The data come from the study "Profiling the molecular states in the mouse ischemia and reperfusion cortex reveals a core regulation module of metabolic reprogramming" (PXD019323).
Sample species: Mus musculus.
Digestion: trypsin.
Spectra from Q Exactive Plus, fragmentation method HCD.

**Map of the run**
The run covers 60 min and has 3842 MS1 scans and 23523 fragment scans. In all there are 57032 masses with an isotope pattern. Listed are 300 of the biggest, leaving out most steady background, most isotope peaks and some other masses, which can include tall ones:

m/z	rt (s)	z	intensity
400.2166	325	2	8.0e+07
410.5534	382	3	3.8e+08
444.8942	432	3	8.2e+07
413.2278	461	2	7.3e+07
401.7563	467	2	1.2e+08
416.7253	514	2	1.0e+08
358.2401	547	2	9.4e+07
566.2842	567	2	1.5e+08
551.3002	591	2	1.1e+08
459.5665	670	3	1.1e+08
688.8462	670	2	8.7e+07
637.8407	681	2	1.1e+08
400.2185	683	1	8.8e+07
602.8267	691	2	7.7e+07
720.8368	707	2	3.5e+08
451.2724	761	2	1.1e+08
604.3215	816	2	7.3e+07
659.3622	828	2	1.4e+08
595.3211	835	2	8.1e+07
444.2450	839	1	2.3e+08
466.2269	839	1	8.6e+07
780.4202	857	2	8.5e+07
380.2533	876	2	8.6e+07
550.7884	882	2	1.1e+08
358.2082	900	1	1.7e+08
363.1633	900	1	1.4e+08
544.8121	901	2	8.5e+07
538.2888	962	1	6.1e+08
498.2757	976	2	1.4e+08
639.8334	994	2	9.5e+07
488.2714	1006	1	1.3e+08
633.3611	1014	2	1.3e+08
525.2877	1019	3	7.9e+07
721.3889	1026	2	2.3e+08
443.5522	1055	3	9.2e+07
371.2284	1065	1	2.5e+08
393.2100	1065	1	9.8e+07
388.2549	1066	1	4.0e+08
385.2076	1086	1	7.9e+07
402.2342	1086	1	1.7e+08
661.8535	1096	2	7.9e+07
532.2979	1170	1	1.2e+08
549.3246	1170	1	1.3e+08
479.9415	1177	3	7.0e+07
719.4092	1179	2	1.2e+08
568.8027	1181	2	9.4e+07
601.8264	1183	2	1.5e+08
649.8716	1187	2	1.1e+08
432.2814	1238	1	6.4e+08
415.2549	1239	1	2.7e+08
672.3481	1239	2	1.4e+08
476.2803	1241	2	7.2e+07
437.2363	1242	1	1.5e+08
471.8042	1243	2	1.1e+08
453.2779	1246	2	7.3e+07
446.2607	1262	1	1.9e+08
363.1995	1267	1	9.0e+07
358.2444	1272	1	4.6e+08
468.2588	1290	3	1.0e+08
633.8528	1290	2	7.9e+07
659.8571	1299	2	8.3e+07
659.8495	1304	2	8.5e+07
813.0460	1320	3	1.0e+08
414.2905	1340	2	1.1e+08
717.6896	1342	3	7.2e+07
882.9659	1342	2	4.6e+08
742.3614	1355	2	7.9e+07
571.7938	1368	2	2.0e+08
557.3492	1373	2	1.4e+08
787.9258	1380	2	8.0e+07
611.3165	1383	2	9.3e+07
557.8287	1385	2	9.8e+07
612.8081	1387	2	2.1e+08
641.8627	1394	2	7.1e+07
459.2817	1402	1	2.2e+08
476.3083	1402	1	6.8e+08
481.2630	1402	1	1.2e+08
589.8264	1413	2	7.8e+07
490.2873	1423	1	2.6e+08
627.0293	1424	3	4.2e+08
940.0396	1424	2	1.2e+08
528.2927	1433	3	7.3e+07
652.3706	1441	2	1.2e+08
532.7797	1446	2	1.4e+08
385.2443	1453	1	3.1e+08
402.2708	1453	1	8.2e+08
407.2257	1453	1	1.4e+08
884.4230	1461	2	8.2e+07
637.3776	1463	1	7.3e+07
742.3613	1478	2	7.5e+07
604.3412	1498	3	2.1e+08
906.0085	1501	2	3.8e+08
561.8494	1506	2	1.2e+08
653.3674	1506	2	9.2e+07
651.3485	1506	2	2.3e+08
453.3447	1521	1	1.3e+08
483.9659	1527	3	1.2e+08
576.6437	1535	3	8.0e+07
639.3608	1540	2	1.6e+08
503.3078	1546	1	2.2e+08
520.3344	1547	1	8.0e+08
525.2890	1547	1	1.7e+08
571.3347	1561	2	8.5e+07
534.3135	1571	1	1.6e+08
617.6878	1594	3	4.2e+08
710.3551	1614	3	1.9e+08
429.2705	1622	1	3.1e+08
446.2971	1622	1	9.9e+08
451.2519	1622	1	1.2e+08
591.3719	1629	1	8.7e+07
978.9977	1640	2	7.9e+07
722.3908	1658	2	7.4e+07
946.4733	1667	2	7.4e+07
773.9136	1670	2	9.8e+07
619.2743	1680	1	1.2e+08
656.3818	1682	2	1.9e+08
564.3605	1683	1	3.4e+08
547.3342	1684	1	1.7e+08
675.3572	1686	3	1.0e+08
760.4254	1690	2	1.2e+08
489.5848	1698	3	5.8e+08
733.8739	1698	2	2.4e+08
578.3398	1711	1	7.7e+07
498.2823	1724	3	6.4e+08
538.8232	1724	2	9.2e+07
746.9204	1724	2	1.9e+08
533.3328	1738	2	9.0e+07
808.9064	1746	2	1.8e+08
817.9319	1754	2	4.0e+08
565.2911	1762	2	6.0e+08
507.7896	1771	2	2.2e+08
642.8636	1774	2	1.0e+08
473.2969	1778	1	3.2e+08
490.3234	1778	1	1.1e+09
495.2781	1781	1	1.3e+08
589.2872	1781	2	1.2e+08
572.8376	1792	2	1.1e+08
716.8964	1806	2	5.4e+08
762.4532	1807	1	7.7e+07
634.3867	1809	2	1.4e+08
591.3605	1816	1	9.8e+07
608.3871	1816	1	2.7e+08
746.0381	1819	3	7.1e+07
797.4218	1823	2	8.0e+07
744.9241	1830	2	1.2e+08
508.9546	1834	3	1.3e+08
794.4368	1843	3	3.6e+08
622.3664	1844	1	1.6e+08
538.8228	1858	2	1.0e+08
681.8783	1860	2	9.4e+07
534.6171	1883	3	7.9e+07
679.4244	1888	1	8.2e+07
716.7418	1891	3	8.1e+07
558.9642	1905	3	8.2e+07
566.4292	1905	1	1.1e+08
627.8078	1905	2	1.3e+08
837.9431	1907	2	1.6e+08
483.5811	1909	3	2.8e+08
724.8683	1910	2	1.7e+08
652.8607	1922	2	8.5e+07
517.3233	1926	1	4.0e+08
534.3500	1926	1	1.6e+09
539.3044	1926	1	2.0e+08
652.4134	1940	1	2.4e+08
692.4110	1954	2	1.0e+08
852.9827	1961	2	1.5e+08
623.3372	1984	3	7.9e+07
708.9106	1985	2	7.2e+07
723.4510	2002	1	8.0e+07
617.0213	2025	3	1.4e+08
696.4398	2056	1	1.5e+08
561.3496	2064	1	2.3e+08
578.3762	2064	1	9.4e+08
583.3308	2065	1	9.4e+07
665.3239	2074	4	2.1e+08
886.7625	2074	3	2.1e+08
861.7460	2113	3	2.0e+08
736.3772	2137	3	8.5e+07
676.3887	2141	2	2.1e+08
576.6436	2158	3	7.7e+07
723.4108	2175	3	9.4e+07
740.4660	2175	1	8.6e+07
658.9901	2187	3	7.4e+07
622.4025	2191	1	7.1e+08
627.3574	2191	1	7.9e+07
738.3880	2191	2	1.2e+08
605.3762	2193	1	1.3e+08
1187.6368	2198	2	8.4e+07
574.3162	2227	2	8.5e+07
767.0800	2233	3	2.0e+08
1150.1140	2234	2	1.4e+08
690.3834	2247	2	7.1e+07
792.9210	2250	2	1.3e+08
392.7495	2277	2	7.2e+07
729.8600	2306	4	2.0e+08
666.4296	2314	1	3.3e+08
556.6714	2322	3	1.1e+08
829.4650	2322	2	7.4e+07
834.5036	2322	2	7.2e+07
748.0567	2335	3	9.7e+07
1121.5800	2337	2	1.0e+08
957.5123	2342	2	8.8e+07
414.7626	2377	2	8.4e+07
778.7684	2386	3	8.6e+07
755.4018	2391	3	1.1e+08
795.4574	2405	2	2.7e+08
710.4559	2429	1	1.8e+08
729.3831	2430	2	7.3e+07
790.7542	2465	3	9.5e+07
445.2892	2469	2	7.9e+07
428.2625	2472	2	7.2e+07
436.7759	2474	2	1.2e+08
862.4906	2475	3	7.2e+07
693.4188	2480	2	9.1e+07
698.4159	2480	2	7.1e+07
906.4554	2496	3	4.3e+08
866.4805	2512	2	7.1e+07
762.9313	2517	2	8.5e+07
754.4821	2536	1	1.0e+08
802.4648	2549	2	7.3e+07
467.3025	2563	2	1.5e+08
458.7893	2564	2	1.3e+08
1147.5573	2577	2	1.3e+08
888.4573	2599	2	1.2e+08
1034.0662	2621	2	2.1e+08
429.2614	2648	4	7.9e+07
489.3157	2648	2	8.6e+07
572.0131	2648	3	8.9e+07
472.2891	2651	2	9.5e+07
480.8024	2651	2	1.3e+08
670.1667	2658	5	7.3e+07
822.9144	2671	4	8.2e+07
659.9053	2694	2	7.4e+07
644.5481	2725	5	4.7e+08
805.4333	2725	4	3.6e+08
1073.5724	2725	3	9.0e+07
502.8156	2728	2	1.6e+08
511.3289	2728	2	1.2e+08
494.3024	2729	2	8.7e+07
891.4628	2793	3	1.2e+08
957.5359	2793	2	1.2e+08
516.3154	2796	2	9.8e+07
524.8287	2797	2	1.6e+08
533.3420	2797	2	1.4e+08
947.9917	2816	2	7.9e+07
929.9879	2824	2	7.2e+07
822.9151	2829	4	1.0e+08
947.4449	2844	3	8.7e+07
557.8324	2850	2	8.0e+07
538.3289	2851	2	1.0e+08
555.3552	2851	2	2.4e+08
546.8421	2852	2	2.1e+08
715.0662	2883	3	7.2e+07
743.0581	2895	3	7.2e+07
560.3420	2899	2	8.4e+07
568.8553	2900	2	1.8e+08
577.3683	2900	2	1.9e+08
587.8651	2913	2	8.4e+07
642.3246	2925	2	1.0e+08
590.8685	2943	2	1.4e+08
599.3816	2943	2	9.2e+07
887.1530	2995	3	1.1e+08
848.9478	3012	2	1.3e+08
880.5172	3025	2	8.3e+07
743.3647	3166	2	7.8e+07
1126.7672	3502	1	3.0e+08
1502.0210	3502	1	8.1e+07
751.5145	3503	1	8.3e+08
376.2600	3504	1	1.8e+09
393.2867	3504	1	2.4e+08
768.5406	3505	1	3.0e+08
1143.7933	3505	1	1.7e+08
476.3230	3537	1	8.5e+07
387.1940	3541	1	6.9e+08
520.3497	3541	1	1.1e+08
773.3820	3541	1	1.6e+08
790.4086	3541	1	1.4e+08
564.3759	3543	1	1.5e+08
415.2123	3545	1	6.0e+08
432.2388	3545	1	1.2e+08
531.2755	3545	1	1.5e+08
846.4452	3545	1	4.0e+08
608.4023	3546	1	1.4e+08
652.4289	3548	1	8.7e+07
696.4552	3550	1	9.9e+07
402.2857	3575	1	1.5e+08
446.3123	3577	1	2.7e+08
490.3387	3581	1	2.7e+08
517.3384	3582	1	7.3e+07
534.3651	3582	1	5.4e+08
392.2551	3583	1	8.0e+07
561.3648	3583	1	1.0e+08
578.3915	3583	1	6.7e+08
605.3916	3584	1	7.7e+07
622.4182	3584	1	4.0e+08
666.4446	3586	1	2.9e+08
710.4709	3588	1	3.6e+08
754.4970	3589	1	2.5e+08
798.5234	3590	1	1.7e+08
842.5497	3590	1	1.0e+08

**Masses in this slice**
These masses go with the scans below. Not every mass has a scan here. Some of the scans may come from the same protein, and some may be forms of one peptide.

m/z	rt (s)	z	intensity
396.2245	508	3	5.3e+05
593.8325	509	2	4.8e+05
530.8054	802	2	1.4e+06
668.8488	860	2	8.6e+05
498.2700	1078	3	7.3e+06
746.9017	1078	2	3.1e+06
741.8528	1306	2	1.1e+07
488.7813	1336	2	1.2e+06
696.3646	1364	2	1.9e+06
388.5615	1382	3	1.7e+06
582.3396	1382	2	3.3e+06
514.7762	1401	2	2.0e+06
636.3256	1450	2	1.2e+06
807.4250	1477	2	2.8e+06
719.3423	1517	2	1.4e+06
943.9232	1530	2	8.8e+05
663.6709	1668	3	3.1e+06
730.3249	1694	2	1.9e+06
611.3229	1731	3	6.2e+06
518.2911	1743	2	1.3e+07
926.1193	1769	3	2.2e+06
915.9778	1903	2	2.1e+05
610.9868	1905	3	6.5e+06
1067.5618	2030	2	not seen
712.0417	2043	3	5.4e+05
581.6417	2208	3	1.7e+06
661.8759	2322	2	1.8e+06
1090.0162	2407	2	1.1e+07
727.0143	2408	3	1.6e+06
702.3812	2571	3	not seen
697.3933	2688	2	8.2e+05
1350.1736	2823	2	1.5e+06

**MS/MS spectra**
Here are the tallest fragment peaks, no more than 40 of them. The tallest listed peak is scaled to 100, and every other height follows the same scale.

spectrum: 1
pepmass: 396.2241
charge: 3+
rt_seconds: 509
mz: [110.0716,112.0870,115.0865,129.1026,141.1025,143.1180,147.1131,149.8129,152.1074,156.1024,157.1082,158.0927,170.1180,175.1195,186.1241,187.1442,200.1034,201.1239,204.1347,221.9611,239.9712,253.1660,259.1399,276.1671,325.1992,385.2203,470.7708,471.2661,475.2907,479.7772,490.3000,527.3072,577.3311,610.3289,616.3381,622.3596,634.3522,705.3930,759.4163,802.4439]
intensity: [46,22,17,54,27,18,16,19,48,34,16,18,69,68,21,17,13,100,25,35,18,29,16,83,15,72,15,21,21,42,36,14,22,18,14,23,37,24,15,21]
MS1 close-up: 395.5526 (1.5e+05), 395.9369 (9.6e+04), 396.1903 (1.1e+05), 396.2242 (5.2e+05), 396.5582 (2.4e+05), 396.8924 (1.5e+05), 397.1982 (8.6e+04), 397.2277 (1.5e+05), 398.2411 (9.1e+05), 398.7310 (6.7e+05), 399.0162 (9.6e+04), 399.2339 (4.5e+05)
Candidate peptides:
1. DLRPAGSK[hydroxyisobutyryl]TR 90%
Peak labels: 112.0870 is immonium R-NH3, 157.1082 is y1-H2O, 158.0927 is y1-NH3, 175.1195 is y1, 201.1239 is a2, 259.1399 is y2-NH3, 276.1671 is y2, 325.1992 is int(RPA), 385.2203 is b3, 470.7708 is y8-H2O++, 471.2661 is y8-NH3++, 479.7772 is y8++, 490.3000 is y3, 577.3311 is y4, 610.3289 is b6, 616.3381 is y5-H2O, 634.3522 is y5, 705.3930 is y6, 802.4439 is y7

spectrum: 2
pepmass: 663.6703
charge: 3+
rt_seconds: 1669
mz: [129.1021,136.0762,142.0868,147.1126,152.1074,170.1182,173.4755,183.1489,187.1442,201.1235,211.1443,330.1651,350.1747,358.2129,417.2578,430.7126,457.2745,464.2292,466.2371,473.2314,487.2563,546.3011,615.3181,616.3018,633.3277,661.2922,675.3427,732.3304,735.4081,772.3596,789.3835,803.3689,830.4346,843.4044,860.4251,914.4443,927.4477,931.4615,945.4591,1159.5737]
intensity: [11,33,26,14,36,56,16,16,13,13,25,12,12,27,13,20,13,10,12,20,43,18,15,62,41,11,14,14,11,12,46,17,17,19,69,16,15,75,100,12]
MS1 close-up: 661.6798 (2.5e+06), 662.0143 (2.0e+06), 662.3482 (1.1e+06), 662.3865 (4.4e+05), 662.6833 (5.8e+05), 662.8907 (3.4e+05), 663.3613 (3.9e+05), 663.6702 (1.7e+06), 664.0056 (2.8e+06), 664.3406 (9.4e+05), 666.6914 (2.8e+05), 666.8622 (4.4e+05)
Candidate peptides: no peptide assigned

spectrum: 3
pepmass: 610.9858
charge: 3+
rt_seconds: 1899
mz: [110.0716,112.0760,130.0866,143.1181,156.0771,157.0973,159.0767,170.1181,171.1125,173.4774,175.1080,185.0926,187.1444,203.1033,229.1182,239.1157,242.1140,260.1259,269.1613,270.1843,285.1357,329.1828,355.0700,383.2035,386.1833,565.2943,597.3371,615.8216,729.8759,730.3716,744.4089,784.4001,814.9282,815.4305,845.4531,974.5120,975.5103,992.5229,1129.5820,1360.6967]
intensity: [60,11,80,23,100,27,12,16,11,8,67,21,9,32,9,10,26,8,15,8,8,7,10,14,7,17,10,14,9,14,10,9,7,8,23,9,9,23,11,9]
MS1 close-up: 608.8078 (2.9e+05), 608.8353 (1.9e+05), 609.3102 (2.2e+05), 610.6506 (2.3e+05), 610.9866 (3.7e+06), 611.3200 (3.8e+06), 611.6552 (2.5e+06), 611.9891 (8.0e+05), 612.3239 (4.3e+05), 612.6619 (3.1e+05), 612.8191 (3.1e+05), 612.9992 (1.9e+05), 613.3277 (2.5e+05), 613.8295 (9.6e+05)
Candidate peptides:
1. TTGIVETHFTFK[hydroxyisobutyryl]NLH 90%
Peak labels: 110.0716 is immonium H, 143.1181 is int(GI-CO), 156.0771 is y1, 159.0767 is int(TG), 171.1125 is int(GI), 175.1080 is a2, 185.0926 is b2-H2O, 203.1033 is b2, 229.1182 is int(VE), 239.1157 is int(TH), 242.1140 is b3-H2O, 260.1259 is b3, 269.1613 is y2, 270.1843 is int(GIV), 285.1357 is int(HF), 329.1828 is int(K[hydroxyisobutyryl]N), 383.2035 is y3, 386.1833 is int(THF), 565.2943 is y8++, 597.3371 is y4, 615.8216 is y9++, 729.8759 is y11++, 730.3716 is y11++ isotope, 744.4089 is y5, 814.9282 is y13++, 815.4305 is y13++ isotope, 845.4531 is y6, 974.5120 is y7-H2O, 975.5103 is y7-H2O isotope, 992.5229 is y7, 1129.5820 is y8

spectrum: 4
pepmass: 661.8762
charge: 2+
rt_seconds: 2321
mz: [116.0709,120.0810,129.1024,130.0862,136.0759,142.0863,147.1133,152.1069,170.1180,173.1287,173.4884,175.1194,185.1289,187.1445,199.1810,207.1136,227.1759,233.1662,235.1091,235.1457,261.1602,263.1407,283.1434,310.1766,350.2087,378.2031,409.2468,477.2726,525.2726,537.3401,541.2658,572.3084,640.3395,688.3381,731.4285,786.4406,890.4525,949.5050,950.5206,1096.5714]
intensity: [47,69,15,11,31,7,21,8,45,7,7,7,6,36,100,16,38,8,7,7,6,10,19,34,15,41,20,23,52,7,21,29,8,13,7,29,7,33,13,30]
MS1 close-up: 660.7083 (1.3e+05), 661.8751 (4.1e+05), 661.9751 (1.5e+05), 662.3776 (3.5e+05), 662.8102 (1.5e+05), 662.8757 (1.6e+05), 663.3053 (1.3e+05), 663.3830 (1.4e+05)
Candidate peptides:
1. LLFYK[hydroxyisobutyryl]YVYK 90%
Peak labels: 120.0810 is immonium F, 129.1024 is y1-H2O, 130.0862 is y1-NH3, 136.0759 is immonium Y, 147.1133 is y1, 199.1810 is a2, 227.1759 is b2, 233.1662 is int(LF-CO), 235.1457 is int(YV-CO), 261.1602 is int(LF), 263.1407 is int(YV), 310.1766 is y2, 350.2087 is int(YK[hydroxyisobutyryl]-CO), 378.2031 is int(YK[hydroxyisobutyryl]), 409.2468 is y3, 477.2726 is int(K[hydroxyisobutyryl]YV), 525.2726 is int(FYK[hydroxyisobutyryl]), 541.2658 is int(YK[hydroxyisobutyryl]Y), 572.3084 is y4, 640.3395 is int(YK[hydroxyisobutyryl]YV), 688.3381 is int(FYK[hydroxyisobutyryl]Y), 786.4406 is y5, 949.5050 is y6, 1096.5714 is y7

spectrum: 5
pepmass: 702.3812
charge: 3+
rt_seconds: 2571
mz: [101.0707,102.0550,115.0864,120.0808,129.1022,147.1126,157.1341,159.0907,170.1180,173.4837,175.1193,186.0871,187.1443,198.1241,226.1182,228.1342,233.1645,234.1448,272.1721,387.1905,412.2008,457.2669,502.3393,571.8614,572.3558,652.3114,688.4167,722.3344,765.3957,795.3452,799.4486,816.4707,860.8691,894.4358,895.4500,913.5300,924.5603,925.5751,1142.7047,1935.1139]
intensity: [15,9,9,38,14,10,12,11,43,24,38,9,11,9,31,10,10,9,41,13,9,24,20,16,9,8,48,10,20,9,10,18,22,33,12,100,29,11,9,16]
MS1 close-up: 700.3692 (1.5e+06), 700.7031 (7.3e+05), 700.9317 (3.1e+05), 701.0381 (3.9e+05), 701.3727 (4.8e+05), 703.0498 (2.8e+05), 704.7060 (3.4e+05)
Candidate peptides:
1. KDNFFIELGQPQWLK[hydroxyisobutyryl]R 90%
Peak labels: 101.0707 is immonium Q, 102.0550 is immonium E, 120.0808 is immonium F, 159.0907 is immonium W, 175.1193 is y1, 186.0871 is int(GQ), 226.1182 is b2-H2O, 412.2008 is int(PQW), 457.2669 is y6++, 502.3393 is y3, 652.3114 is b5, 688.4167 is y4, 765.3957 is b6, 799.4486 is y5-NH3, 816.4707 is y5, 894.4358 is b7, 913.5300 is y6

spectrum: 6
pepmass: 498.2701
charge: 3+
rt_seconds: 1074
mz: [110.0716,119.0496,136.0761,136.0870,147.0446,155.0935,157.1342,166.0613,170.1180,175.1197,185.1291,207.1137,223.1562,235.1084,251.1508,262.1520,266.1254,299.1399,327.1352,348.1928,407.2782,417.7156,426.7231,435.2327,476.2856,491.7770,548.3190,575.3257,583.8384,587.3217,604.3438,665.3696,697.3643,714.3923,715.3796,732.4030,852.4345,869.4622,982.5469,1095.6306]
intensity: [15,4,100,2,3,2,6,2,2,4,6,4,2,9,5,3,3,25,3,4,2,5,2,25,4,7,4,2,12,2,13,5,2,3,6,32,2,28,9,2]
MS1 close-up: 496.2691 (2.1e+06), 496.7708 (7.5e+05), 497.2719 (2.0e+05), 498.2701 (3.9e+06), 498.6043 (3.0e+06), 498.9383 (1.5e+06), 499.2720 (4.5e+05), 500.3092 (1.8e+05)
Candidate peptides:
1. YYALLHQQK[hydroxyisobutyryl]SR 90%
Peak labels: 110.0716 is immonium H, 136.0761 is immonium Y, 157.1342 is int(AL-CO), 175.1197 is y1, 185.1291 is int(AL), 207.1137 is int(YA-CO), 223.1562 is int(LH-CO), 235.1084 is int(YA), 251.1508 is int(LH), 262.1520 is y2, 266.1254 is int(HQ), 299.1399 is a2, 327.1352 is b2, 348.1928 is int(YAL), 426.7231 is y6-NH3++, 435.2327 is y6++, 476.2856 is y3, 491.7770 is y7++, 548.3190 is y8++, 575.3257 is y9-NH3++, 583.8384 is y9++, 587.3217 is y4-NH3, 604.3438 is y4, 665.3696 is y10++, 714.3923 is y5-H2O, 715.3796 is y5-NH3, 732.4030 is y5, 852.4345 is y6-NH3, 869.4622 is y6, 982.5469 is y7, 1095.6306 is y8

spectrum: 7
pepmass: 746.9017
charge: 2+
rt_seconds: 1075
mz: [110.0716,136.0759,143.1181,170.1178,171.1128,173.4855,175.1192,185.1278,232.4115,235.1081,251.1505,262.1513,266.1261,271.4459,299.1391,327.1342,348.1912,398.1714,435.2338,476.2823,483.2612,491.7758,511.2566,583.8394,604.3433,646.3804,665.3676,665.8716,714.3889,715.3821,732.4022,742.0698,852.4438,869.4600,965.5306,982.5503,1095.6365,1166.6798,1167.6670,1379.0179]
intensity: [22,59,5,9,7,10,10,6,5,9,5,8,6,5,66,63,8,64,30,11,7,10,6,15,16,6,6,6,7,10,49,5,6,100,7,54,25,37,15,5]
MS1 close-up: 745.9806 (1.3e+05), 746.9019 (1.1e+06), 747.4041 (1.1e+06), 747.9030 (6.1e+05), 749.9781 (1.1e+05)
The same neutral mass as scan 6, in a different charge state and at about the same time. Shared peaks include that scan's y5, y6, y6++, y7, y7++, y8, y9++ and y10++.
Candidate peptides:
1. YYALLHQQK[hydroxyisobutyryl]SR 90%
Peak labels: 110.0716 is immonium H, 136.0759 is immonium Y, 175.1192 is y1, 185.1278 is int(AL), 235.1081 is int(YA), 251.1505 is int(LH), 262.1513 is y2, 266.1261 is int(HQ), 299.1391 is a2, 327.1342 is b2, 348.1912 is int(YAL), 398.1714 is b3, 435.2338 is y6++, 476.2823 is y3, 483.2612 is y7-NH3++, 491.7758 is y7++, 511.2566 is b4, 583.8394 is y9++, 604.3433 is y4, 665.3676 is y10++, 665.8716 is y10++ isotope, 714.3889 is y5-H2O, 732.4022 is y5, 869.4600 is y6, 982.5503 is y7, 1095.6365 is y8

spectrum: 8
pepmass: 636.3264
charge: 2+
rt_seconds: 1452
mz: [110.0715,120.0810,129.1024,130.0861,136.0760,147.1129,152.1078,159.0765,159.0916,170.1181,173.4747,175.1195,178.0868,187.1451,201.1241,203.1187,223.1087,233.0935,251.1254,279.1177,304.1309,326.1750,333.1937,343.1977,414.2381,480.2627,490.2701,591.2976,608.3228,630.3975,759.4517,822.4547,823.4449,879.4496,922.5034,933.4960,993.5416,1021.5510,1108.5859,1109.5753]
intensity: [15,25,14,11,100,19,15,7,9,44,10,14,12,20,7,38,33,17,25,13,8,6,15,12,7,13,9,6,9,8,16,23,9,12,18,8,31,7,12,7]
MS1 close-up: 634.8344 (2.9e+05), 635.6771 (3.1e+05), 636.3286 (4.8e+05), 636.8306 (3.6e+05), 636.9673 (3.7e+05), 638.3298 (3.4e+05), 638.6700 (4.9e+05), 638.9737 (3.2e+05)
Candidate peptides:
1. YSAQK[hydroxyisobutyryl]QFWK 90%
Peak labels: 120.0810 is immonium F, 129.1024 is y1-H2O, 130.0861 is y1-NH3, 136.0760 is immonium Y, 147.1129 is y1, 159.0765 is int(SA), 159.0916 is immonium W, 223.1087 is a2, 233.0935 is b2-H2O, 304.1309 is b3-H2O, 333.1937 is y2, 343.1977 is int(QK[hydroxyisobutyryl]), 414.2381 is int(AQK[hydroxyisobutyryl]), 480.2627 is y3, 490.2701 is int(K[hydroxyisobutyryl]QF), 591.2976 is y4-NH3, 608.3228 is y4, 822.4547 is y5, 933.4960 is y6-NH3, 1021.5510 is y7, 1108.5859 is y8

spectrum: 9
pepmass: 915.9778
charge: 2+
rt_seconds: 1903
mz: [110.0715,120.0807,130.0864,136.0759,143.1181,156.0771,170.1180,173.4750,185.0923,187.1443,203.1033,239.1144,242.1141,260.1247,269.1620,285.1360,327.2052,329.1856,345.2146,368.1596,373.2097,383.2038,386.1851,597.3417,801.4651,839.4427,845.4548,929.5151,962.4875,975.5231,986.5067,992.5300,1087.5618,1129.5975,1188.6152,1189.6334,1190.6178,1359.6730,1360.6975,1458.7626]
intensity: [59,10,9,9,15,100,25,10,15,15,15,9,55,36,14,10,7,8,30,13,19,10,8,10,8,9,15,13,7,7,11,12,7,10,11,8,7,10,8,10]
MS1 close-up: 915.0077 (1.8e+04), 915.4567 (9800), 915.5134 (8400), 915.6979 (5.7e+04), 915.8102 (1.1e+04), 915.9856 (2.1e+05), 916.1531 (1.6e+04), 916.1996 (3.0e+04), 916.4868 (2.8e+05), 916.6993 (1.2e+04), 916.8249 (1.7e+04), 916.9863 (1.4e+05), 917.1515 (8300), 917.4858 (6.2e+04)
The same neutral mass as scan 3, in a different charge state and at about the same time. Recurring here: that scan's b3, y1, y2, y3, y4, y6, y7 and y8.
Candidate peptides:
1. TTGIVETHFTFK[hydroxyisobutyryl]NLH 90%
Peak labels: 110.0715 is immonium H, 120.0807 is immonium F, 156.0771 is y1, 185.0923 is b2-H2O, 203.1033 is b2, 239.1144 is int(TH), 242.1141 is b3-H2O, 260.1247 is b3, 269.1620 is y2, 285.1360 is int(HF), 329.1856 is int(K[hydroxyisobutyryl]N), 345.2146 is a4, 368.1596 is int(ETH), 373.2097 is b4, 383.2038 is y3, 386.1851 is int(THF), 597.3417 is y4, 845.4548 is y6, 986.5067 is b9, 992.5300 is y7, 1087.5618 is b10, 1129.5975 is y8, 1359.6730 is y10, 1458.7626 is y11

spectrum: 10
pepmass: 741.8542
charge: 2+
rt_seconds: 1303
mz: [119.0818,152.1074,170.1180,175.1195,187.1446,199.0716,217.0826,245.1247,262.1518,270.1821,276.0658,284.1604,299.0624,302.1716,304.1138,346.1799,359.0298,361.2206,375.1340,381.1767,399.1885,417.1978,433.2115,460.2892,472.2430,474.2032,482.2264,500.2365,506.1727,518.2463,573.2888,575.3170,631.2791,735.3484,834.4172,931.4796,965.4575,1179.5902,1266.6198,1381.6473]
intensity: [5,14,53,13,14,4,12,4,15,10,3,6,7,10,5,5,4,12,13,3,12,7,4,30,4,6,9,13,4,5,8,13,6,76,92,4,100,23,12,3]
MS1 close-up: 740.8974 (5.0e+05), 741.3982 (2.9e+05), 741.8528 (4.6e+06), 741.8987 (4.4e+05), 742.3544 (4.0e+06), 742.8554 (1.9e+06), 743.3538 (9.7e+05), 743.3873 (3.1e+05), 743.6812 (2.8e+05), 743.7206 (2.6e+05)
Candidate peptides:
1. TDSK[hydroxyisobutyryl]MVC[Carbamidomethyl]DVVSR 90%
Peak labels: 175.1195 is y1, 199.0716 is b2-H2O, 217.0826 is b2, 245.1247 is y2-NH3, 262.1518 is y2, 276.0658 is int(C[Carbamidomethyl]D), 284.1604 is int(SK[hydroxyisobutyryl]-H2O), 302.1716 is int(SK[hydroxyisobutyryl]), 304.1138 is b3, 346.1799 is int(K[hydroxyisobutyryl]M), 361.2206 is y3, 375.1340 is int(VC[Carbamidomethyl]D), 399.1885 is int(DSK[hydroxyisobutyryl]-H2O), 417.1978 is int(DSK[hydroxyisobutyryl]), 433.2115 is int(SK[hydroxyisobutyryl]M), 460.2892 is y4, 474.2032 is int(VC[Carbamidomethyl]DV), 500.2365 is b4-H2O, 506.1727 is int(MVC[Carbamidomethyl]D), 518.2463 is b4, 575.3170 is y5, 631.2791 is b5-H2O, 735.3484 is y6, 834.4172 is y7, 965.4575 is y8, 1179.5902 is y9, 1266.6198 is y10, 1381.6473 is y11

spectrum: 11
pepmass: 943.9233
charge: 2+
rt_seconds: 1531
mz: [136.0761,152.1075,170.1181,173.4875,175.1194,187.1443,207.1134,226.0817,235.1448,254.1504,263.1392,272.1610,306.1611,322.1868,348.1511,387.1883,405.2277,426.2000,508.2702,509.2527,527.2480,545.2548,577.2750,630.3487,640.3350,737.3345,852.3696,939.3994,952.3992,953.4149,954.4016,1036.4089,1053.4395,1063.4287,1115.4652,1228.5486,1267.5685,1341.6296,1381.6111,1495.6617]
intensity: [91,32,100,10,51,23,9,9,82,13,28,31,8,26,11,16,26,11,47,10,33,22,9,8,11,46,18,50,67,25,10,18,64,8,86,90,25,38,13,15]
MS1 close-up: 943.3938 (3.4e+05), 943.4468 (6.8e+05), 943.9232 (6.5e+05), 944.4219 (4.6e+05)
Candidate peptides:
1. YVENNK[hydroxyisobutyryl]NSDNDWFR 90%
Peak labels: 136.0761 is immonium Y, 175.1194 is y1, 235.1448 is a2, 263.1392 is b2, 322.1868 is y2, 508.2702 is y3, 737.3345 is y5, 852.3696 is y6, 939.3994 is y7, 1036.4089 is y8-NH3, 1053.4395 is y8, 1267.5685 is y9, 1381.6111 is y10, 1495.6617 is y11

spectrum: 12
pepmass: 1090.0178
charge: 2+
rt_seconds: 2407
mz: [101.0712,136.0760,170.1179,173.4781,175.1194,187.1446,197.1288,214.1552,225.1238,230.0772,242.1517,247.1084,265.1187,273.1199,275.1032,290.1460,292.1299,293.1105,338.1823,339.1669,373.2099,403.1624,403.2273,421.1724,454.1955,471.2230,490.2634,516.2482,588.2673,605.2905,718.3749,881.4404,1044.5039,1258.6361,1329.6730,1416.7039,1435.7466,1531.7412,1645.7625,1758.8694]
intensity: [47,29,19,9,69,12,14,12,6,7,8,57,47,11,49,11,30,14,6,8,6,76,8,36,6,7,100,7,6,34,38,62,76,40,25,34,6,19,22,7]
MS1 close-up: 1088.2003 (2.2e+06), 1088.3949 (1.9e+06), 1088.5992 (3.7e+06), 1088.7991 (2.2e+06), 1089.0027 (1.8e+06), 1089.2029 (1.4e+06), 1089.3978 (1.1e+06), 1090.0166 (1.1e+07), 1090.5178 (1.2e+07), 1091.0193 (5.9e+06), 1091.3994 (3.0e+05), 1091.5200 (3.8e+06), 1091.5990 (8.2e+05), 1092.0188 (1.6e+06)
Candidate peptides:
1. EYQLNDSAK[hydroxyisobutyryl]YYLDSLDR 90%
Peak labels: 101.0712 is immonium Q, 136.0760 is immonium Y, 175.1194 is y1, 214.1552 is int(QL-CO), 230.0772 is int(ND), 242.1517 is int(QL), 265.1187 is a2, 273.1199 is y2-NH3, 275.1032 is b2-H2O, 290.1460 is y2, 292.1299 is int(YQ), 293.1105 is b2, 373.2099 is int(SAK[hydroxyisobutyryl]), 403.1624 is b3-H2O, 403.2273 is y3, 421.1724 is b3, 471.2230 is int(QLND), 490.2634 is y4, 516.2482 is b4-H2O, 588.2673 is y5-NH3, 605.2905 is y5, 718.3749 is y6, 881.4404 is y7, 1044.5039 is y8, 1258.6361 is y9, 1329.6730 is y10, 1416.7039 is y11, 1531.7412 is y12, 1645.7625 is y13, 1758.8694 is y14

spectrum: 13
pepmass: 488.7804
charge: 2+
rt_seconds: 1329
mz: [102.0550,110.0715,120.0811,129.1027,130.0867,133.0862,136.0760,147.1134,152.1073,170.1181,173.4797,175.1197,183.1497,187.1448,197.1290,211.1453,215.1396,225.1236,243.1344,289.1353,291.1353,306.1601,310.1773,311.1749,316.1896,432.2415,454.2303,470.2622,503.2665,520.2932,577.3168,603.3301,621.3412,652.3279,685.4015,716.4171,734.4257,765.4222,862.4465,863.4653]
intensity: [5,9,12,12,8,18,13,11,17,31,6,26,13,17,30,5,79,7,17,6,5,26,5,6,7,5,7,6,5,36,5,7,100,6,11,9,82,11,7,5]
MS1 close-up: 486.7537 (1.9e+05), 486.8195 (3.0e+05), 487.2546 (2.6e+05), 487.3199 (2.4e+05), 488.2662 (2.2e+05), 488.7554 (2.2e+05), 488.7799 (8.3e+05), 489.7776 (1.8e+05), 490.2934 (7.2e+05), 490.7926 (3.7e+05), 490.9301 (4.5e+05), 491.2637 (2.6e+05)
Candidate peptides:
1. ELLTK[hydroxyisobutyryl]MR 90%
Peak labels: 102.0550 is a1, 175.1197 is y1, 215.1396 is a2, 225.1236 is b2-H2O, 243.1344 is b2, 289.1353 is y2-NH3, 306.1601 is y2, 311.1749 is y4++, 316.1896 is int(TK[hydroxyisobutyryl]), 503.2665 is y3-NH3, 520.2932 is y3, 603.3301 is y4-H2O, 621.3412 is y4, 716.4171 is y5-H2O, 734.4257 is y5

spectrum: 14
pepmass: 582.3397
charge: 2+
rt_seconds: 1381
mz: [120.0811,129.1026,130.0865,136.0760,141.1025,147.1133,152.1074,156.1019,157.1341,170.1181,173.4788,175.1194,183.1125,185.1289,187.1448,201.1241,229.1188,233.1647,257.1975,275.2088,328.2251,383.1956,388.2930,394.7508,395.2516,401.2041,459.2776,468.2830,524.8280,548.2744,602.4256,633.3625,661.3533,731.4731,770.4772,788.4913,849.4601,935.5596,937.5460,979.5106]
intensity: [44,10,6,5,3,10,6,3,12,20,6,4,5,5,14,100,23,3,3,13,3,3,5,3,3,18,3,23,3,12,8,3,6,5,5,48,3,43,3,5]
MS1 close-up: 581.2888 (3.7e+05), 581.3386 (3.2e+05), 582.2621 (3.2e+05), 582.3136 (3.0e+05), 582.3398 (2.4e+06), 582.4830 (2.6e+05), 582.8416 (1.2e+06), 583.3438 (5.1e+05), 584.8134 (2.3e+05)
Candidate peptides:
1. DLFGEK[hydroxyisobutyryl]IKK 90%
Peak labels: 120.0811 is immonium F, 129.1026 is y1-H2O, 130.0865 is y1-NH3, 147.1133 is y1, 201.1241 is a2, 229.1188 is b2, 257.1975 is y2-H2O, 275.2088 is y2, 328.2251 is int(K[hydroxyisobutyryl]I), 383.1956 is int(GEK[hydroxyisobutyryl]-H2O), 388.2930 is y3, 394.7508 is y6++, 401.2041 is int(GEK[hydroxyisobutyryl]), 459.2776 is y7-H2O++, 468.2830 is y7++, 524.8280 is y8++, 548.2744 is int(FGEK[hydroxyisobutyryl]), 602.4256 is y4, 731.4731 is y5, 770.4772 is y6-H2O, 788.4913 is y6, 935.5596 is y7

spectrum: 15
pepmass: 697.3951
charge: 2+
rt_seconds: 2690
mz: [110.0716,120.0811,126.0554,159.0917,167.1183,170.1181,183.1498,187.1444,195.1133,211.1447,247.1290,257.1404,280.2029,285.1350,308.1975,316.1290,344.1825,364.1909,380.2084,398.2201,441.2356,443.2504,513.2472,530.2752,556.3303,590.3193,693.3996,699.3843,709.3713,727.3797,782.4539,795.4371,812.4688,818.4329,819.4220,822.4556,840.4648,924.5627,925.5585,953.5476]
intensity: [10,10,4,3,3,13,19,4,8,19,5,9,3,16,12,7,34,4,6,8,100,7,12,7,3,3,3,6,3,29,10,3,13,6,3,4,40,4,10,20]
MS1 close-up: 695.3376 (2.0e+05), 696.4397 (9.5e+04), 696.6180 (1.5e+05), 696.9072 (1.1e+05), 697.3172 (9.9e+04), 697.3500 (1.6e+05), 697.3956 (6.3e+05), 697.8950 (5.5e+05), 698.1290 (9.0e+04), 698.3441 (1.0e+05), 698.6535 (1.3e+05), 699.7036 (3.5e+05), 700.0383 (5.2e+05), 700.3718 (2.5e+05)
Candidate peptides:
1. HFIDK[hydroxyisobutyryl]LLPPID 90%
Peak labels: 110.0716 is immonium H, 120.0811 is immonium F, 167.1183 is int(PP-CO), 183.1498 is int(LP-CO), 195.1133 is int(PP), 211.1447 is int(LP), 247.1290 is y2, 257.1404 is a2, 285.1350 is b2, 308.1975 is int(LPP), 344.1825 is y3, 364.1909 is b5++, 380.2084 is b3-H2O, 398.2201 is b3, 441.2356 is y4, 443.2504 is int(IDK[hydroxyisobutyryl]), 513.2472 is b4, 590.3193 is int(FIDK[hydroxyisobutyryl]), 699.3843 is a5, 709.3713 is b5-H2O, 727.3797 is b5, 812.4688 is a6, 822.4556 is b6-H2O, 840.4648 is b6, 925.5585 is a7, 953.5476 is b7

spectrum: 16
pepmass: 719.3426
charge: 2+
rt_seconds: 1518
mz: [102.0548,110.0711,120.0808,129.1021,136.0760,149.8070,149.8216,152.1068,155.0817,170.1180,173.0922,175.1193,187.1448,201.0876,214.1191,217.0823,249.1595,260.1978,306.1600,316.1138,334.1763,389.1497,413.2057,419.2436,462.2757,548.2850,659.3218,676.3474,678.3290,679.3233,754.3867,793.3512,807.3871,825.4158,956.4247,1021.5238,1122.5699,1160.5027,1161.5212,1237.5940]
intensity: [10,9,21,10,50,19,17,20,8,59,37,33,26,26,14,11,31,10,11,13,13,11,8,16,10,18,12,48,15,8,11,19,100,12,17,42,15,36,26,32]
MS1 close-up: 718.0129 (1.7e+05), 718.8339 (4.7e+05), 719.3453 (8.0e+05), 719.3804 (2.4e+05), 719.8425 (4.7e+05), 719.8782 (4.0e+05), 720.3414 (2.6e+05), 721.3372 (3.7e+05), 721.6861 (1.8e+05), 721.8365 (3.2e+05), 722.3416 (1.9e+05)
Candidate peptides:
1. AEDTK[hydroxyisobutyryl]MQEIMR 90%
Peak labels: 102.0548 is immonium E, 173.0922 is a2, 175.1193 is y1, 201.0876 is b2, 217.0823 is int(DT), 306.1600 is y2, 316.1138 is b3, 389.1497 is int(MQE), 419.2436 is y3, 548.2850 is y4, 659.3218 is y5-NH3, 676.3474 is y5, 807.3871 is y6, 1021.5238 is y7, 1122.5699 is y8, 1237.5940 is y9

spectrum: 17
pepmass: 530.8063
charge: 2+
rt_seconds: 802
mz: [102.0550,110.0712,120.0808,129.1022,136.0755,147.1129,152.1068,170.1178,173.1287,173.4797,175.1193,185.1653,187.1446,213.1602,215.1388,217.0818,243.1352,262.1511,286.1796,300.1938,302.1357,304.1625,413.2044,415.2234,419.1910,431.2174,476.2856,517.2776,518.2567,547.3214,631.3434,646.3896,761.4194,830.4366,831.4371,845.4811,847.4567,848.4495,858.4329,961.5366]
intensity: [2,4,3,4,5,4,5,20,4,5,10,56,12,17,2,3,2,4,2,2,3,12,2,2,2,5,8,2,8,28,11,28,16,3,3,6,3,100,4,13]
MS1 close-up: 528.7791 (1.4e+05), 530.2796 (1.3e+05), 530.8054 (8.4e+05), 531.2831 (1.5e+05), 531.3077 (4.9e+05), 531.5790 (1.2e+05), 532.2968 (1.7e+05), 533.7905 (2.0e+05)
Candidate peptides:
1. VLSDVAK[hydroxyisobutyryl]SR 90%
Peak labels: 175.1193 is y1, 185.1653 is a2, 213.1602 is b2, 262.1511 is y2, 286.1796 is int(AK[hydroxyisobutyryl]), 300.1938 is b3, 302.1357 is int(SDV), 415.2234 is b4, 476.2856 is y3, 547.3214 is y4, 646.3896 is y5, 761.4194 is y6, 830.4366 is y7-H2O, 831.4371 is y7-H2O isotope, 848.4495 is y7, 961.5366 is y8

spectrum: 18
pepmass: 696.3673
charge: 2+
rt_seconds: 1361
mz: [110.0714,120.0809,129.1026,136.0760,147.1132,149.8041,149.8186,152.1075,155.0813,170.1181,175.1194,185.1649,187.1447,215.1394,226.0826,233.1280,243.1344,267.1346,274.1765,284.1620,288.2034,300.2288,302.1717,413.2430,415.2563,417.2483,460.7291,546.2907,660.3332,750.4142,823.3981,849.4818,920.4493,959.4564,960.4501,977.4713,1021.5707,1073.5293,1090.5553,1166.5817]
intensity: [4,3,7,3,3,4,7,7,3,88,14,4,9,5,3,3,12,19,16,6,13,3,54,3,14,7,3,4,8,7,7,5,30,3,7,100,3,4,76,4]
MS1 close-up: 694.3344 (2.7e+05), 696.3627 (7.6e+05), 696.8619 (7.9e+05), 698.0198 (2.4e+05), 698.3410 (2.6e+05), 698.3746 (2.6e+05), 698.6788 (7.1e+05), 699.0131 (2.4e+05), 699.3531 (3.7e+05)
Candidate peptides:
1. SK[hydroxyisobutyryl]LGPYNEELR 90%
Peak labels: 136.0760 is immonium Y, 155.0813 is int(GP), 175.1194 is y1, 215.1394 is int(EL-CO), 243.1344 is int(EL), 274.1765 is a2, 284.1620 is b2-H2O, 288.2034 is y2, 302.1717 is b2, 415.2563 is b3, 417.2483 is y3, 460.7291 is y7++, 546.2907 is y4, 660.3332 is y5, 823.3981 is y6, 920.4493 is y7, 959.4564 is y8-H2O, 960.4501 is y8-NH3, 977.4713 is y8, 1073.5293 is y9-NH3, 1090.5553 is y9

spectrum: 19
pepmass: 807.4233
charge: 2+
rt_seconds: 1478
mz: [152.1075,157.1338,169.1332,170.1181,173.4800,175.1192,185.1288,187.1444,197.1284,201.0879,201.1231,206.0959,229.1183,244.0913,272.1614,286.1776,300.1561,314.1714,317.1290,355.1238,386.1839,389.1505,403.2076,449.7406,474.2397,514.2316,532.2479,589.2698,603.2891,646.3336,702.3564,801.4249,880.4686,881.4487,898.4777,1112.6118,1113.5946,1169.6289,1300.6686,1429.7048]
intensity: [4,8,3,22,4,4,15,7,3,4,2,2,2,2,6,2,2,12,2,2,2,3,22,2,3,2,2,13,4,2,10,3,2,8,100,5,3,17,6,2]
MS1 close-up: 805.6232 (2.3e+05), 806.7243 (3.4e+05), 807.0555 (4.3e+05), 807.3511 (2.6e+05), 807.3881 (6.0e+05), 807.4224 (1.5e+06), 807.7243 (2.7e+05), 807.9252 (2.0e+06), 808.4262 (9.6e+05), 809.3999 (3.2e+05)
Candidate peptides:
1. IAEMGK[hydroxyisobutyryl]PVLGENNR 90%
Peak labels: 157.1338 is a2, 169.1332 is int(PV-CO), 175.1192 is y1, 185.1288 is b2, 197.1284 is int(PV), 201.0879 is int(AE), 244.0913 is int(EN), 272.1614 is int(GK[hydroxyisobutyryl]), 286.1776 is a3, 300.1561 is int(LGE), 314.1714 is b3, 389.1505 is int(AEMG), 403.2076 is y3, 449.7406 is y8++, 532.2479 is y4, 589.2698 is y5, 702.3564 is y6, 801.4249 is y7, 880.4686 is y8-H2O, 881.4487 is y8-NH3, 898.4777 is y8, 1112.6118 is y9, 1169.6289 is y10, 1300.6686 is y11, 1429.7048 is y12

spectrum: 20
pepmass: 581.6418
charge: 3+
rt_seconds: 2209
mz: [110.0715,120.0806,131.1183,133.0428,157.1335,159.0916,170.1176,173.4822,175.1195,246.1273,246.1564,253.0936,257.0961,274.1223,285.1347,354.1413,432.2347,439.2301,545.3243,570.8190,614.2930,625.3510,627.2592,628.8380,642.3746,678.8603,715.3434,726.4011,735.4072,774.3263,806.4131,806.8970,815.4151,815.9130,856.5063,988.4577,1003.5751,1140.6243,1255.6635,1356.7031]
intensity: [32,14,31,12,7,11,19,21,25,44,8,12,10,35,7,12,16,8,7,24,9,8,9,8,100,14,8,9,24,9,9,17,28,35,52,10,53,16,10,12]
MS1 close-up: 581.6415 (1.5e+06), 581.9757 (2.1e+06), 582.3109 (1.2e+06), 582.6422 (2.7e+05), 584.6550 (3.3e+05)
Candidate peptides:
1. IC[Carbamidomethyl]LTDHFK[hydroxyisobutyryl]PLWAR 90%
Peak labels: 110.0715 is immonium H, 120.0806 is immonium F, 133.0428 is immonium C(cam), 159.0916 is immonium W, 175.1195 is y1, 246.1273 is a2, 246.1564 is y2, 253.0936 is int(DH), 274.1223 is b2, 285.1347 is int(HF), 354.1413 is int(TDH), 432.2347 is y3, 545.3243 is y4, 570.8190 is y8++, 614.2930 is int(DHFK[hydroxyisobutyryl]), 625.3510 is y5-NH3, 642.3746 is y5, 678.8603 is y10++, 726.4011 is y11-H2O++, 735.4072 is y11++, 806.4131 is y12-H2O++, 806.8970 is y12-NH3++, 815.4151 is y12++, 815.9130 is y12++ isotope, 856.5063 is y6, 1003.5751 is y7, 1140.6243 is y8, 1255.6635 is y9, 1356.7031 is y10

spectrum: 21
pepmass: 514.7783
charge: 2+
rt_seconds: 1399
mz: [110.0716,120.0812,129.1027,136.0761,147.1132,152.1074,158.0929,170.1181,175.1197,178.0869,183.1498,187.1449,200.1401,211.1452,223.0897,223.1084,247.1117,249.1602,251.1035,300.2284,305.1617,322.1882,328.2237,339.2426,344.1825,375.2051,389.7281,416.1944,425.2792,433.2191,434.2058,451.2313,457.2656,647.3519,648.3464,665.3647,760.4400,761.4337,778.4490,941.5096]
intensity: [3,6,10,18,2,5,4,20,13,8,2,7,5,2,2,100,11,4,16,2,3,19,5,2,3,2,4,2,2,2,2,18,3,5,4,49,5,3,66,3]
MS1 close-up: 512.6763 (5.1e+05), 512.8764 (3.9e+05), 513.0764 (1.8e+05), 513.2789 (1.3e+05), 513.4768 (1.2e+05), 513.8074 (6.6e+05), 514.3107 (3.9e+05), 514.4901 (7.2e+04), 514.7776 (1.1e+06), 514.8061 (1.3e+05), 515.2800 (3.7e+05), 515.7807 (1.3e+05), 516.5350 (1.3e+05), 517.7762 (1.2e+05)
Candidate peptides:
1. SYLK[hydroxyisobutyryl]EFR 90%
Peak labels: 120.0812 is immonium F, 136.0761 is immonium Y, 158.0929 is y1-NH3, 175.1197 is y1, 223.1084 is a2, 251.1035 is b2, 300.2284 is int(LK[hydroxyisobutyryl]-CO), 305.1617 is y2-NH3, 322.1882 is y2, 328.2237 is int(LK[hydroxyisobutyryl]), 344.1825 is int(K[hydroxyisobutyryl]E), 389.7281 is y5++, 433.2191 is y3-H2O, 434.2058 is y3-NH3, 451.2313 is y3, 457.2656 is int(LK[hydroxyisobutyryl]E), 647.3519 is y4-H2O, 665.3647 is y4, 760.4400 is y5-H2O, 778.4490 is y5, 941.5096 is y6

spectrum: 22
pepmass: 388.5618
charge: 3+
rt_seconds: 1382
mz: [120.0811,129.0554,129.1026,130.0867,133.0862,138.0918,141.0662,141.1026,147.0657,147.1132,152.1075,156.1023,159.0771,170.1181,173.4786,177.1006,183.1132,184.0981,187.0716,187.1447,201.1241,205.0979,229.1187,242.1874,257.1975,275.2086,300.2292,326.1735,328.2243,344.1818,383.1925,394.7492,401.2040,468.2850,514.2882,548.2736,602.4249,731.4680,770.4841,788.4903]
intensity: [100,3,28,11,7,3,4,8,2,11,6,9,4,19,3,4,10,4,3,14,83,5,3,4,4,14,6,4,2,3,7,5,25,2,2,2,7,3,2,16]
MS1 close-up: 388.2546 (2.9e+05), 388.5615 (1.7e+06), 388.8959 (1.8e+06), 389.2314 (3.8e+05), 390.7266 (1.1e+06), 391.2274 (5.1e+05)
Same neutral mass as scan 14, in a different charge state and at about the same time. The peaks in common include that scan's b2, y1, y2, y4, y5, y6, y6++ and y7++.
Candidate peptides:
1. DLFGEK[hydroxyisobutyryl]IKK 90%
Peak labels: 120.0811 is immonium F, 129.1026 is y1-H2O, 130.0867 is y1-NH3, 147.1132 is y1, 159.0771 is int(GE-CO), 187.0716 is int(GE), 201.1241 is a2, 205.0979 is int(FG), 229.1187 is b2, 242.1874 is int(IK), 257.1975 is y2-H2O, 275.2086 is y2, 300.2292 is int(K[hydroxyisobutyryl]I-CO), 326.1735 is int(EK[hydroxyisobutyryl]-H2O), 328.2243 is int(K[hydroxyisobutyryl]I), 344.1818 is int(EK[hydroxyisobutyryl]), 383.1925 is int(GEK[hydroxyisobutyryl]-H2O), 394.7492 is y6++, 401.2040 is int(GEK[hydroxyisobutyryl]), 468.2850 is y7++, 514.2882 is int(GEK[hydroxyisobutyryl]I), 548.2736 is int(FGEK[hydroxyisobutyryl]), 602.4249 is y4, 731.4680 is y5, 770.4841 is y6-H2O, 788.4903 is y6

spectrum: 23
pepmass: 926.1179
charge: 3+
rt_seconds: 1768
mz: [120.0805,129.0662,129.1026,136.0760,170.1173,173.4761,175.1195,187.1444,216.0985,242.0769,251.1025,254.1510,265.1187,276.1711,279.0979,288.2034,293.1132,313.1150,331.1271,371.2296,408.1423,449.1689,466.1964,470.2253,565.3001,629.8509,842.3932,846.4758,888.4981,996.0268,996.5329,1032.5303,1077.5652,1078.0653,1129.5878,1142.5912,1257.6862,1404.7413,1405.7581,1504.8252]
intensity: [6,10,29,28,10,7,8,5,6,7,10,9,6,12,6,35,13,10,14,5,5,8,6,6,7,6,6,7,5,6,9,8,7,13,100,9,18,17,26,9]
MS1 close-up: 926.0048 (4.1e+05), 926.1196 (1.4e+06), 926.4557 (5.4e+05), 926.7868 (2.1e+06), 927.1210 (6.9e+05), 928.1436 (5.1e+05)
Candidate peptides:
1. AGSDYEYSEGTLVFKPGETQK[hydroxyisobutyryl]DLR 80%
2. none of these 20%
Peak labels: 120.0805 is immonium F, 129.0662 is b2, 136.0760 is immonium Y, 175.1195 is y1, 216.0985 is b3, 251.1025 is int(YS), 265.1187 is int(YE-CO), 276.1711 is int(FK), 279.0979 is int(DY), 288.2034 is y2, 293.1132 is int(YE), 313.1150 is b4-H2O, 331.1271 is b4, 371.2296 is int(GTLV), 408.1423 is int(DYE), 565.3001 is y9++, 846.4758 is y6, 996.0268 is y17++, 996.5329 is y17++ isotope, 1032.5303 is y8, 1077.5652 is y18++, 1078.0653 is y18++ isotope, 1129.5878 is y9, 1257.6862 is y10, 1404.7413 is y11

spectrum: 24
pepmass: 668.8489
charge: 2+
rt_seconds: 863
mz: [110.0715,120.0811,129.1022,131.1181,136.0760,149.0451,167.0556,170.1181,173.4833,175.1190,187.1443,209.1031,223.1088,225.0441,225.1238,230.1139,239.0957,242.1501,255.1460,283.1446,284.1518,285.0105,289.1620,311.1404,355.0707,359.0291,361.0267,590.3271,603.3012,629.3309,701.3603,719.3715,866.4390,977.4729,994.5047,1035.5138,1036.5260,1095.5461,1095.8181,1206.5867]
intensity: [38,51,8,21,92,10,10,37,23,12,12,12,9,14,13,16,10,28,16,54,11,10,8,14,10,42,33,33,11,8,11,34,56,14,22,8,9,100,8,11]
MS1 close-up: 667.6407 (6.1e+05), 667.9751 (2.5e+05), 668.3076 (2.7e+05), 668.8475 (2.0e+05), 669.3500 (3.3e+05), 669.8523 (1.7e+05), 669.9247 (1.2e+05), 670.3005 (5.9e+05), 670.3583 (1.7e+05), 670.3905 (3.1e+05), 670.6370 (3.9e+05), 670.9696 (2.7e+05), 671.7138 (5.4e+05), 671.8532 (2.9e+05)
Candidate peptides:
1. IQTQFESK[hydroxyisobutyryl]NR 90%
Peak labels: 120.0811 is immonium F, 175.1190 is y1, 225.1238 is b2-NH3, 230.1139 is int(QT), 242.1501 is b2, 289.1620 is y2, 590.3271 is y4, 603.3012 is y9-H2O++, 701.3603 is y5-H2O, 719.3715 is y5, 866.4390 is y6, 977.4729 is y7-NH3, 994.5047 is y7, 1095.5461 is y8, 1206.5867 is y9-NH3

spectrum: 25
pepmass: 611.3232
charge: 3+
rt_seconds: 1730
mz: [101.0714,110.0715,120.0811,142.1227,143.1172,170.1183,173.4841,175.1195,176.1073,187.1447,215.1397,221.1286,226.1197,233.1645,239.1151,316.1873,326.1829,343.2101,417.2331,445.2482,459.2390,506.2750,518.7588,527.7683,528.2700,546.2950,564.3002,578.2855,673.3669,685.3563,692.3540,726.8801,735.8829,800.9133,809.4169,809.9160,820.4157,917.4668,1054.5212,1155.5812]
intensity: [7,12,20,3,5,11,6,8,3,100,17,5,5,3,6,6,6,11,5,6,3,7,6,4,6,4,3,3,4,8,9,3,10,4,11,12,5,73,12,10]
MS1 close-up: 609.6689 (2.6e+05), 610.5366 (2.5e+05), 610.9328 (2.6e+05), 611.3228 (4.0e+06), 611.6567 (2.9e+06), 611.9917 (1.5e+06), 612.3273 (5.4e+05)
Candidate peptides:
1. TLFTK[hydroxyisobutyryl]THPQWYPAR 90%
Peak labels: 101.0714 is immonium Q, 110.0715 is immonium H, 120.0811 is immonium F, 175.1195 is y1, 187.1447 is a2, 215.1397 is b2, 226.1197 is int(PQ), 239.1151 is int(TH), 316.1873 is int(TK[hydroxyisobutyryl]), 326.1829 is y3-NH3, 343.2101 is y3, 417.2331 is int(TK[hydroxyisobutyryl]T), 445.2482 is b4-H2O, 459.2390 is y7++, 506.2750 is y4, 527.7683 is y8++, 578.2855 is y9++, 685.3563 is y10++, 692.3540 is y5, 726.8801 is y11-H2O++, 735.8829 is y11++, 809.4169 is y12++, 809.9160 is y12++ isotope, 820.4157 is y6, 917.4668 is y7, 1054.5212 is y8, 1155.5812 is y9

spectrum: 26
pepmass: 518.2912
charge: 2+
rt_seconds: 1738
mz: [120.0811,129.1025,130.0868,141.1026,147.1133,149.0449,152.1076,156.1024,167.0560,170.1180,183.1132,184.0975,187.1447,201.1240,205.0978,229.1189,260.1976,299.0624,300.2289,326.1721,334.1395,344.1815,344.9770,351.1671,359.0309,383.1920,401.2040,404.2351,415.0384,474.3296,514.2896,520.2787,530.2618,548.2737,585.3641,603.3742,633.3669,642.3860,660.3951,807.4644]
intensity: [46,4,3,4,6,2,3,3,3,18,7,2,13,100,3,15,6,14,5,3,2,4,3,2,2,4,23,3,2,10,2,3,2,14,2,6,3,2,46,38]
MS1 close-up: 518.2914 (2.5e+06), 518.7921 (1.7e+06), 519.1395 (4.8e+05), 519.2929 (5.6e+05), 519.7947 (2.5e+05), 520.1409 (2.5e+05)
Relative to scan 22, the neutral mass is about 128.10 Da lighter. The peaks in common include that scan's b2 and y1. Shifted by that mass, divided by the ion's charge: scan 22's y4 to 474.3296 (y3 here), y5 to 603.3742 (y4 here), y6 to 660.3951 (y5 here), y7++ to 404.2351 (y6++ here).
Candidate peptides:
1. DLFGEK[hydroxyisobutyryl]IK 90%
Peak labels: 120.0811 is immonium F, 129.1025 is y1-H2O, 130.0868 is y1-NH3, 147.1133 is y1, 201.1240 is a2, 205.0978 is int(FG), 229.1189 is b2, 260.1976 is y2, 326.1721 is int(EK[hydroxyisobutyryl]-H2O), 334.1395 is int(FGE), 344.1815 is int(EK[hydroxyisobutyryl]), 383.1920 is int(GEK[hydroxyisobutyryl]-H2O), 401.2040 is int(GEK[hydroxyisobutyryl]), 404.2351 is y6++, 474.3296 is y3, 514.2896 is int(GEK[hydroxyisobutyryl]I), 548.2737 is int(FGEK[hydroxyisobutyryl]), 585.3641 is y4-H2O, 603.3742 is y4, 642.3860 is y5-H2O, 660.3951 is y5, 807.4644 is y6

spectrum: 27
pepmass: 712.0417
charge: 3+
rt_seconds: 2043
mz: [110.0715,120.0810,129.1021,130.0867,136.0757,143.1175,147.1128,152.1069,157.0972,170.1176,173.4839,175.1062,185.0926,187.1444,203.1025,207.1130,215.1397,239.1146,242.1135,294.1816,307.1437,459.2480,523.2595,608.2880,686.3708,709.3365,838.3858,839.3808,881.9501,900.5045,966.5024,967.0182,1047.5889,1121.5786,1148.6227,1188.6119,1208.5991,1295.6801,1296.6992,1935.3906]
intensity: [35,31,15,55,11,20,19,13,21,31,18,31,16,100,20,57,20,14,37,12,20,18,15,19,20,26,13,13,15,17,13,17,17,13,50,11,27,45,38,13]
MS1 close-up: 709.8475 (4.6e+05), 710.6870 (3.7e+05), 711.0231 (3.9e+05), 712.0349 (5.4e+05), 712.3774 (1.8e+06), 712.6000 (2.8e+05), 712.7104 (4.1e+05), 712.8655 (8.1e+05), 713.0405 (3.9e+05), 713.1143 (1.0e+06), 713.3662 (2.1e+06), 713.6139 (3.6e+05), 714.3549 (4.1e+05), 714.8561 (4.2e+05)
Candidate peptides:
1. TTGIVETHFTFK[hydroxyisobutyryl]NLHFR 40%
2. none of these 60%
Peak labels: 110.0715 is immonium H, 120.0810 is immonium F, 175.1062 is a2, 185.0926 is b2-H2O, 203.1025 is b2, 242.1135 is b3-H2O, 459.2480 is y3, 686.3708 is y5, 900.5045 is y6, 966.5024 is y15++, 1047.5889 is y7, 1148.6227 is y8, 1295.6801 is y9

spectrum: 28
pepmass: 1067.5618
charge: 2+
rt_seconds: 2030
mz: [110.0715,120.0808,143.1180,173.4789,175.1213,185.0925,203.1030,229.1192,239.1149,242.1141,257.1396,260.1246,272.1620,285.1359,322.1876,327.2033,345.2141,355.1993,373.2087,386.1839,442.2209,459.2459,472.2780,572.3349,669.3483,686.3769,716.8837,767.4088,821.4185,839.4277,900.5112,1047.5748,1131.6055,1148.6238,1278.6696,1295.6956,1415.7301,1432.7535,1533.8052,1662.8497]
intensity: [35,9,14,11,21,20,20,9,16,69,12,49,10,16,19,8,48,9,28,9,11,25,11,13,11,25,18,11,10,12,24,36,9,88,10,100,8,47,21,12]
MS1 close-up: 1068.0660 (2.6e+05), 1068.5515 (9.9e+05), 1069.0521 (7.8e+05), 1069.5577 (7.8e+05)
Against scan 9, this peptide measures about 303.17 Da heavier. The peaks in common include scan 9's b2, b3 and b4. Moved by the same mass: scan 9's y1 to 459.2459 (y3 here), y2 to 572.3349 (y4 here), y3 to 686.3769 (y5 here), y4 to 900.5112 (y6 here), y6 to 1148.6238 (y8 here).
Candidate peptides:
1. TTGIVETHFTFK[hydroxyisobutyryl]NLHFR 90%
Peak labels: 110.0715 is immonium H, 120.0808 is immonium F, 175.1213 is y1, 185.0925 is b2-H2O, 203.1030 is b2, 229.1192 is int(VE), 239.1149 is int(TH), 242.1141 is b3-H2O, 257.1396 is int(HF-CO), 260.1246 is b3, 272.1620 is int(TGI), 285.1359 is int(HF), 322.1876 is y2, 345.2141 is a4, 355.1993 is b4-H2O, 373.2087 is b4, 386.1839 is int(THF), 442.2209 is y3-NH3, 459.2459 is y3, 472.2780 is b5, 572.3349 is y4, 669.3483 is y5-NH3, 686.3769 is y5, 716.8837 is y10++, 767.4088 is y11++, 821.4185 is b8-H2O, 839.4277 is b8, 900.5112 is y6, 1047.5748 is y7, 1131.6055 is y8-NH3, 1148.6238 is y8, 1278.6696 is y9-NH3, 1295.6956 is y9, 1415.7301 is y10-NH3, 1432.7535 is y10, 1533.8052 is y11, 1662.8497 is y12

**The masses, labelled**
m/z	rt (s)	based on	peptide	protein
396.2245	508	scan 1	DLRPAGSK[hydroxyisobutyryl]TR	Tecr
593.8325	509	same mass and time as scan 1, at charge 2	DLRPAGSK[hydroxyisobutyryl]TR	Tecr
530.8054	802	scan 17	VLSDVAK[hydroxyisobutyryl]SR	Itpr1
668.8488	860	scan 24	IQTQFESK[hydroxyisobutyryl]NR	Gnao1
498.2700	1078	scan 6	YYALLHQQK[hydroxyisobutyryl]SR	Slc8a2
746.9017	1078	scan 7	YYALLHQQK[hydroxyisobutyryl]SR	Slc8a2
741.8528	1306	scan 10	TDSK[hydroxyisobutyryl]MVC[Carbamidomethyl]DVVSR	Gnao1
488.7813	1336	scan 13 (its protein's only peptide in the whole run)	ELLTK[hydroxyisobutyryl]MR	Hscb (rests on one peptide)
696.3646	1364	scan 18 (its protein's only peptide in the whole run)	SK[hydroxyisobutyryl]LGPYNEELR	Tbcb (rests on one peptide)
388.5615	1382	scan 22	DLFGEK[hydroxyisobutyryl]IKK	Gnao1
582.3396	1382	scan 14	DLFGEK[hydroxyisobutyryl]IKK	Gnao1
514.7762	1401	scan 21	SYLK[hydroxyisobutyryl]EFR	Tecr
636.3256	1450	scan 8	YSAQK[hydroxyisobutyryl]QFWK	Itpr1
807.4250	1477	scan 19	IAEMGK[hydroxyisobutyryl]PVLGENNR	Slc8a2
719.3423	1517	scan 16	AEDTK[hydroxyisobutyryl]MQEIMR	Itpr1
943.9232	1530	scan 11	YVENNK[hydroxyisobutyryl]NSDNDWFR	Ufc1
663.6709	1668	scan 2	unknown	-
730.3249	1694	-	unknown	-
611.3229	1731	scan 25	TLFTK[hydroxyisobutyryl]THPQWYPAR	Tecr
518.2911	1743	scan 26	DLFGEK[hydroxyisobutyryl]IK	Gnao1
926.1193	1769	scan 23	AGSDYEYSEGTLVFKPGETQK[hydroxyisobutyryl]DLR (uncertain)	Slc8a2, if the peptide is right
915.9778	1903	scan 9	TTGIVETHFTFK[hydroxyisobutyryl]NLH	Gnao1
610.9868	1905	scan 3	TTGIVETHFTFK[hydroxyisobutyryl]NLH	Gnao1
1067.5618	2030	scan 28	TTGIVETHFTFK[hydroxyisobutyryl]NLHFR	Gnao1
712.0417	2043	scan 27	TTGIVETHFTFK[hydroxyisobutyryl]NLHFR (only a guess)	Gnao1, if the peptide is right
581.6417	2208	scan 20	IC[Carbamidomethyl]LTDHFK[hydroxyisobutyryl]PLWAR	Ufc1
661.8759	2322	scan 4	LLFYK[hydroxyisobutyryl]YVYK	Slc8a2 (or a close relative)
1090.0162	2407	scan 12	EYQLNDSAK[hydroxyisobutyryl]YYLDSLDR	Gnao1
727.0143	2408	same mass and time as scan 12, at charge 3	EYQLNDSAK[hydroxyisobutyryl]YYLDSLDR	Gnao1
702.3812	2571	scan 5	KDNFFIELGQPQWLK[hydroxyisobutyryl]R	Slc8a2
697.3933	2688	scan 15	HFIDK[hydroxyisobutyryl]LLPPID	Lypla1
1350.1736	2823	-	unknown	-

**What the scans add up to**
- Scans 1, 21 and 25: 3 peptides of Very-long-chain enoyl-CoA reductase (Tecr, Q9CY27). These scans cover residues 34-47, 217-226 and 288-294 of its 308 residues.
- Scans 3, 9, 10, 12, 14, 22, 24, 26 and 28: 7 peptides of Guanine nucleotide-binding protein G(o) subunit alpha (Gnao1, P18872). These scans cover residues 102-113, 146-162, 182-198, 273-281 and 304-313 of its 354 residues. Scan 27 may belong here too.
- Scans 4, 5, 6, 7 and 19: 4 peptides of Sodium/calcium exchanger 2 (Slc8a2, Q8K596). These scans cover residues 250-258, 340-350, 604-619 and 645-658 of its 921 residues. 1 of the peptides could also come from a close relative. Scan 23 may belong here too.
- Scans 8, 16 and 17: 3 peptides of Inositol 1,4,5-trisphosphate-gated calcium channel ITPR1 (Itpr1, P11881). These scans cover residues 66-74, 1225-1235 and 1538-1546 of its 2749 residues.
- Scans 11 and 20: 2 peptides of Ubiquitin-fold modifier-conjugating enzyme 1 (Ufc1, Q9CR09). These scans cover residues 42-55 and 115-127 of its 167 residues.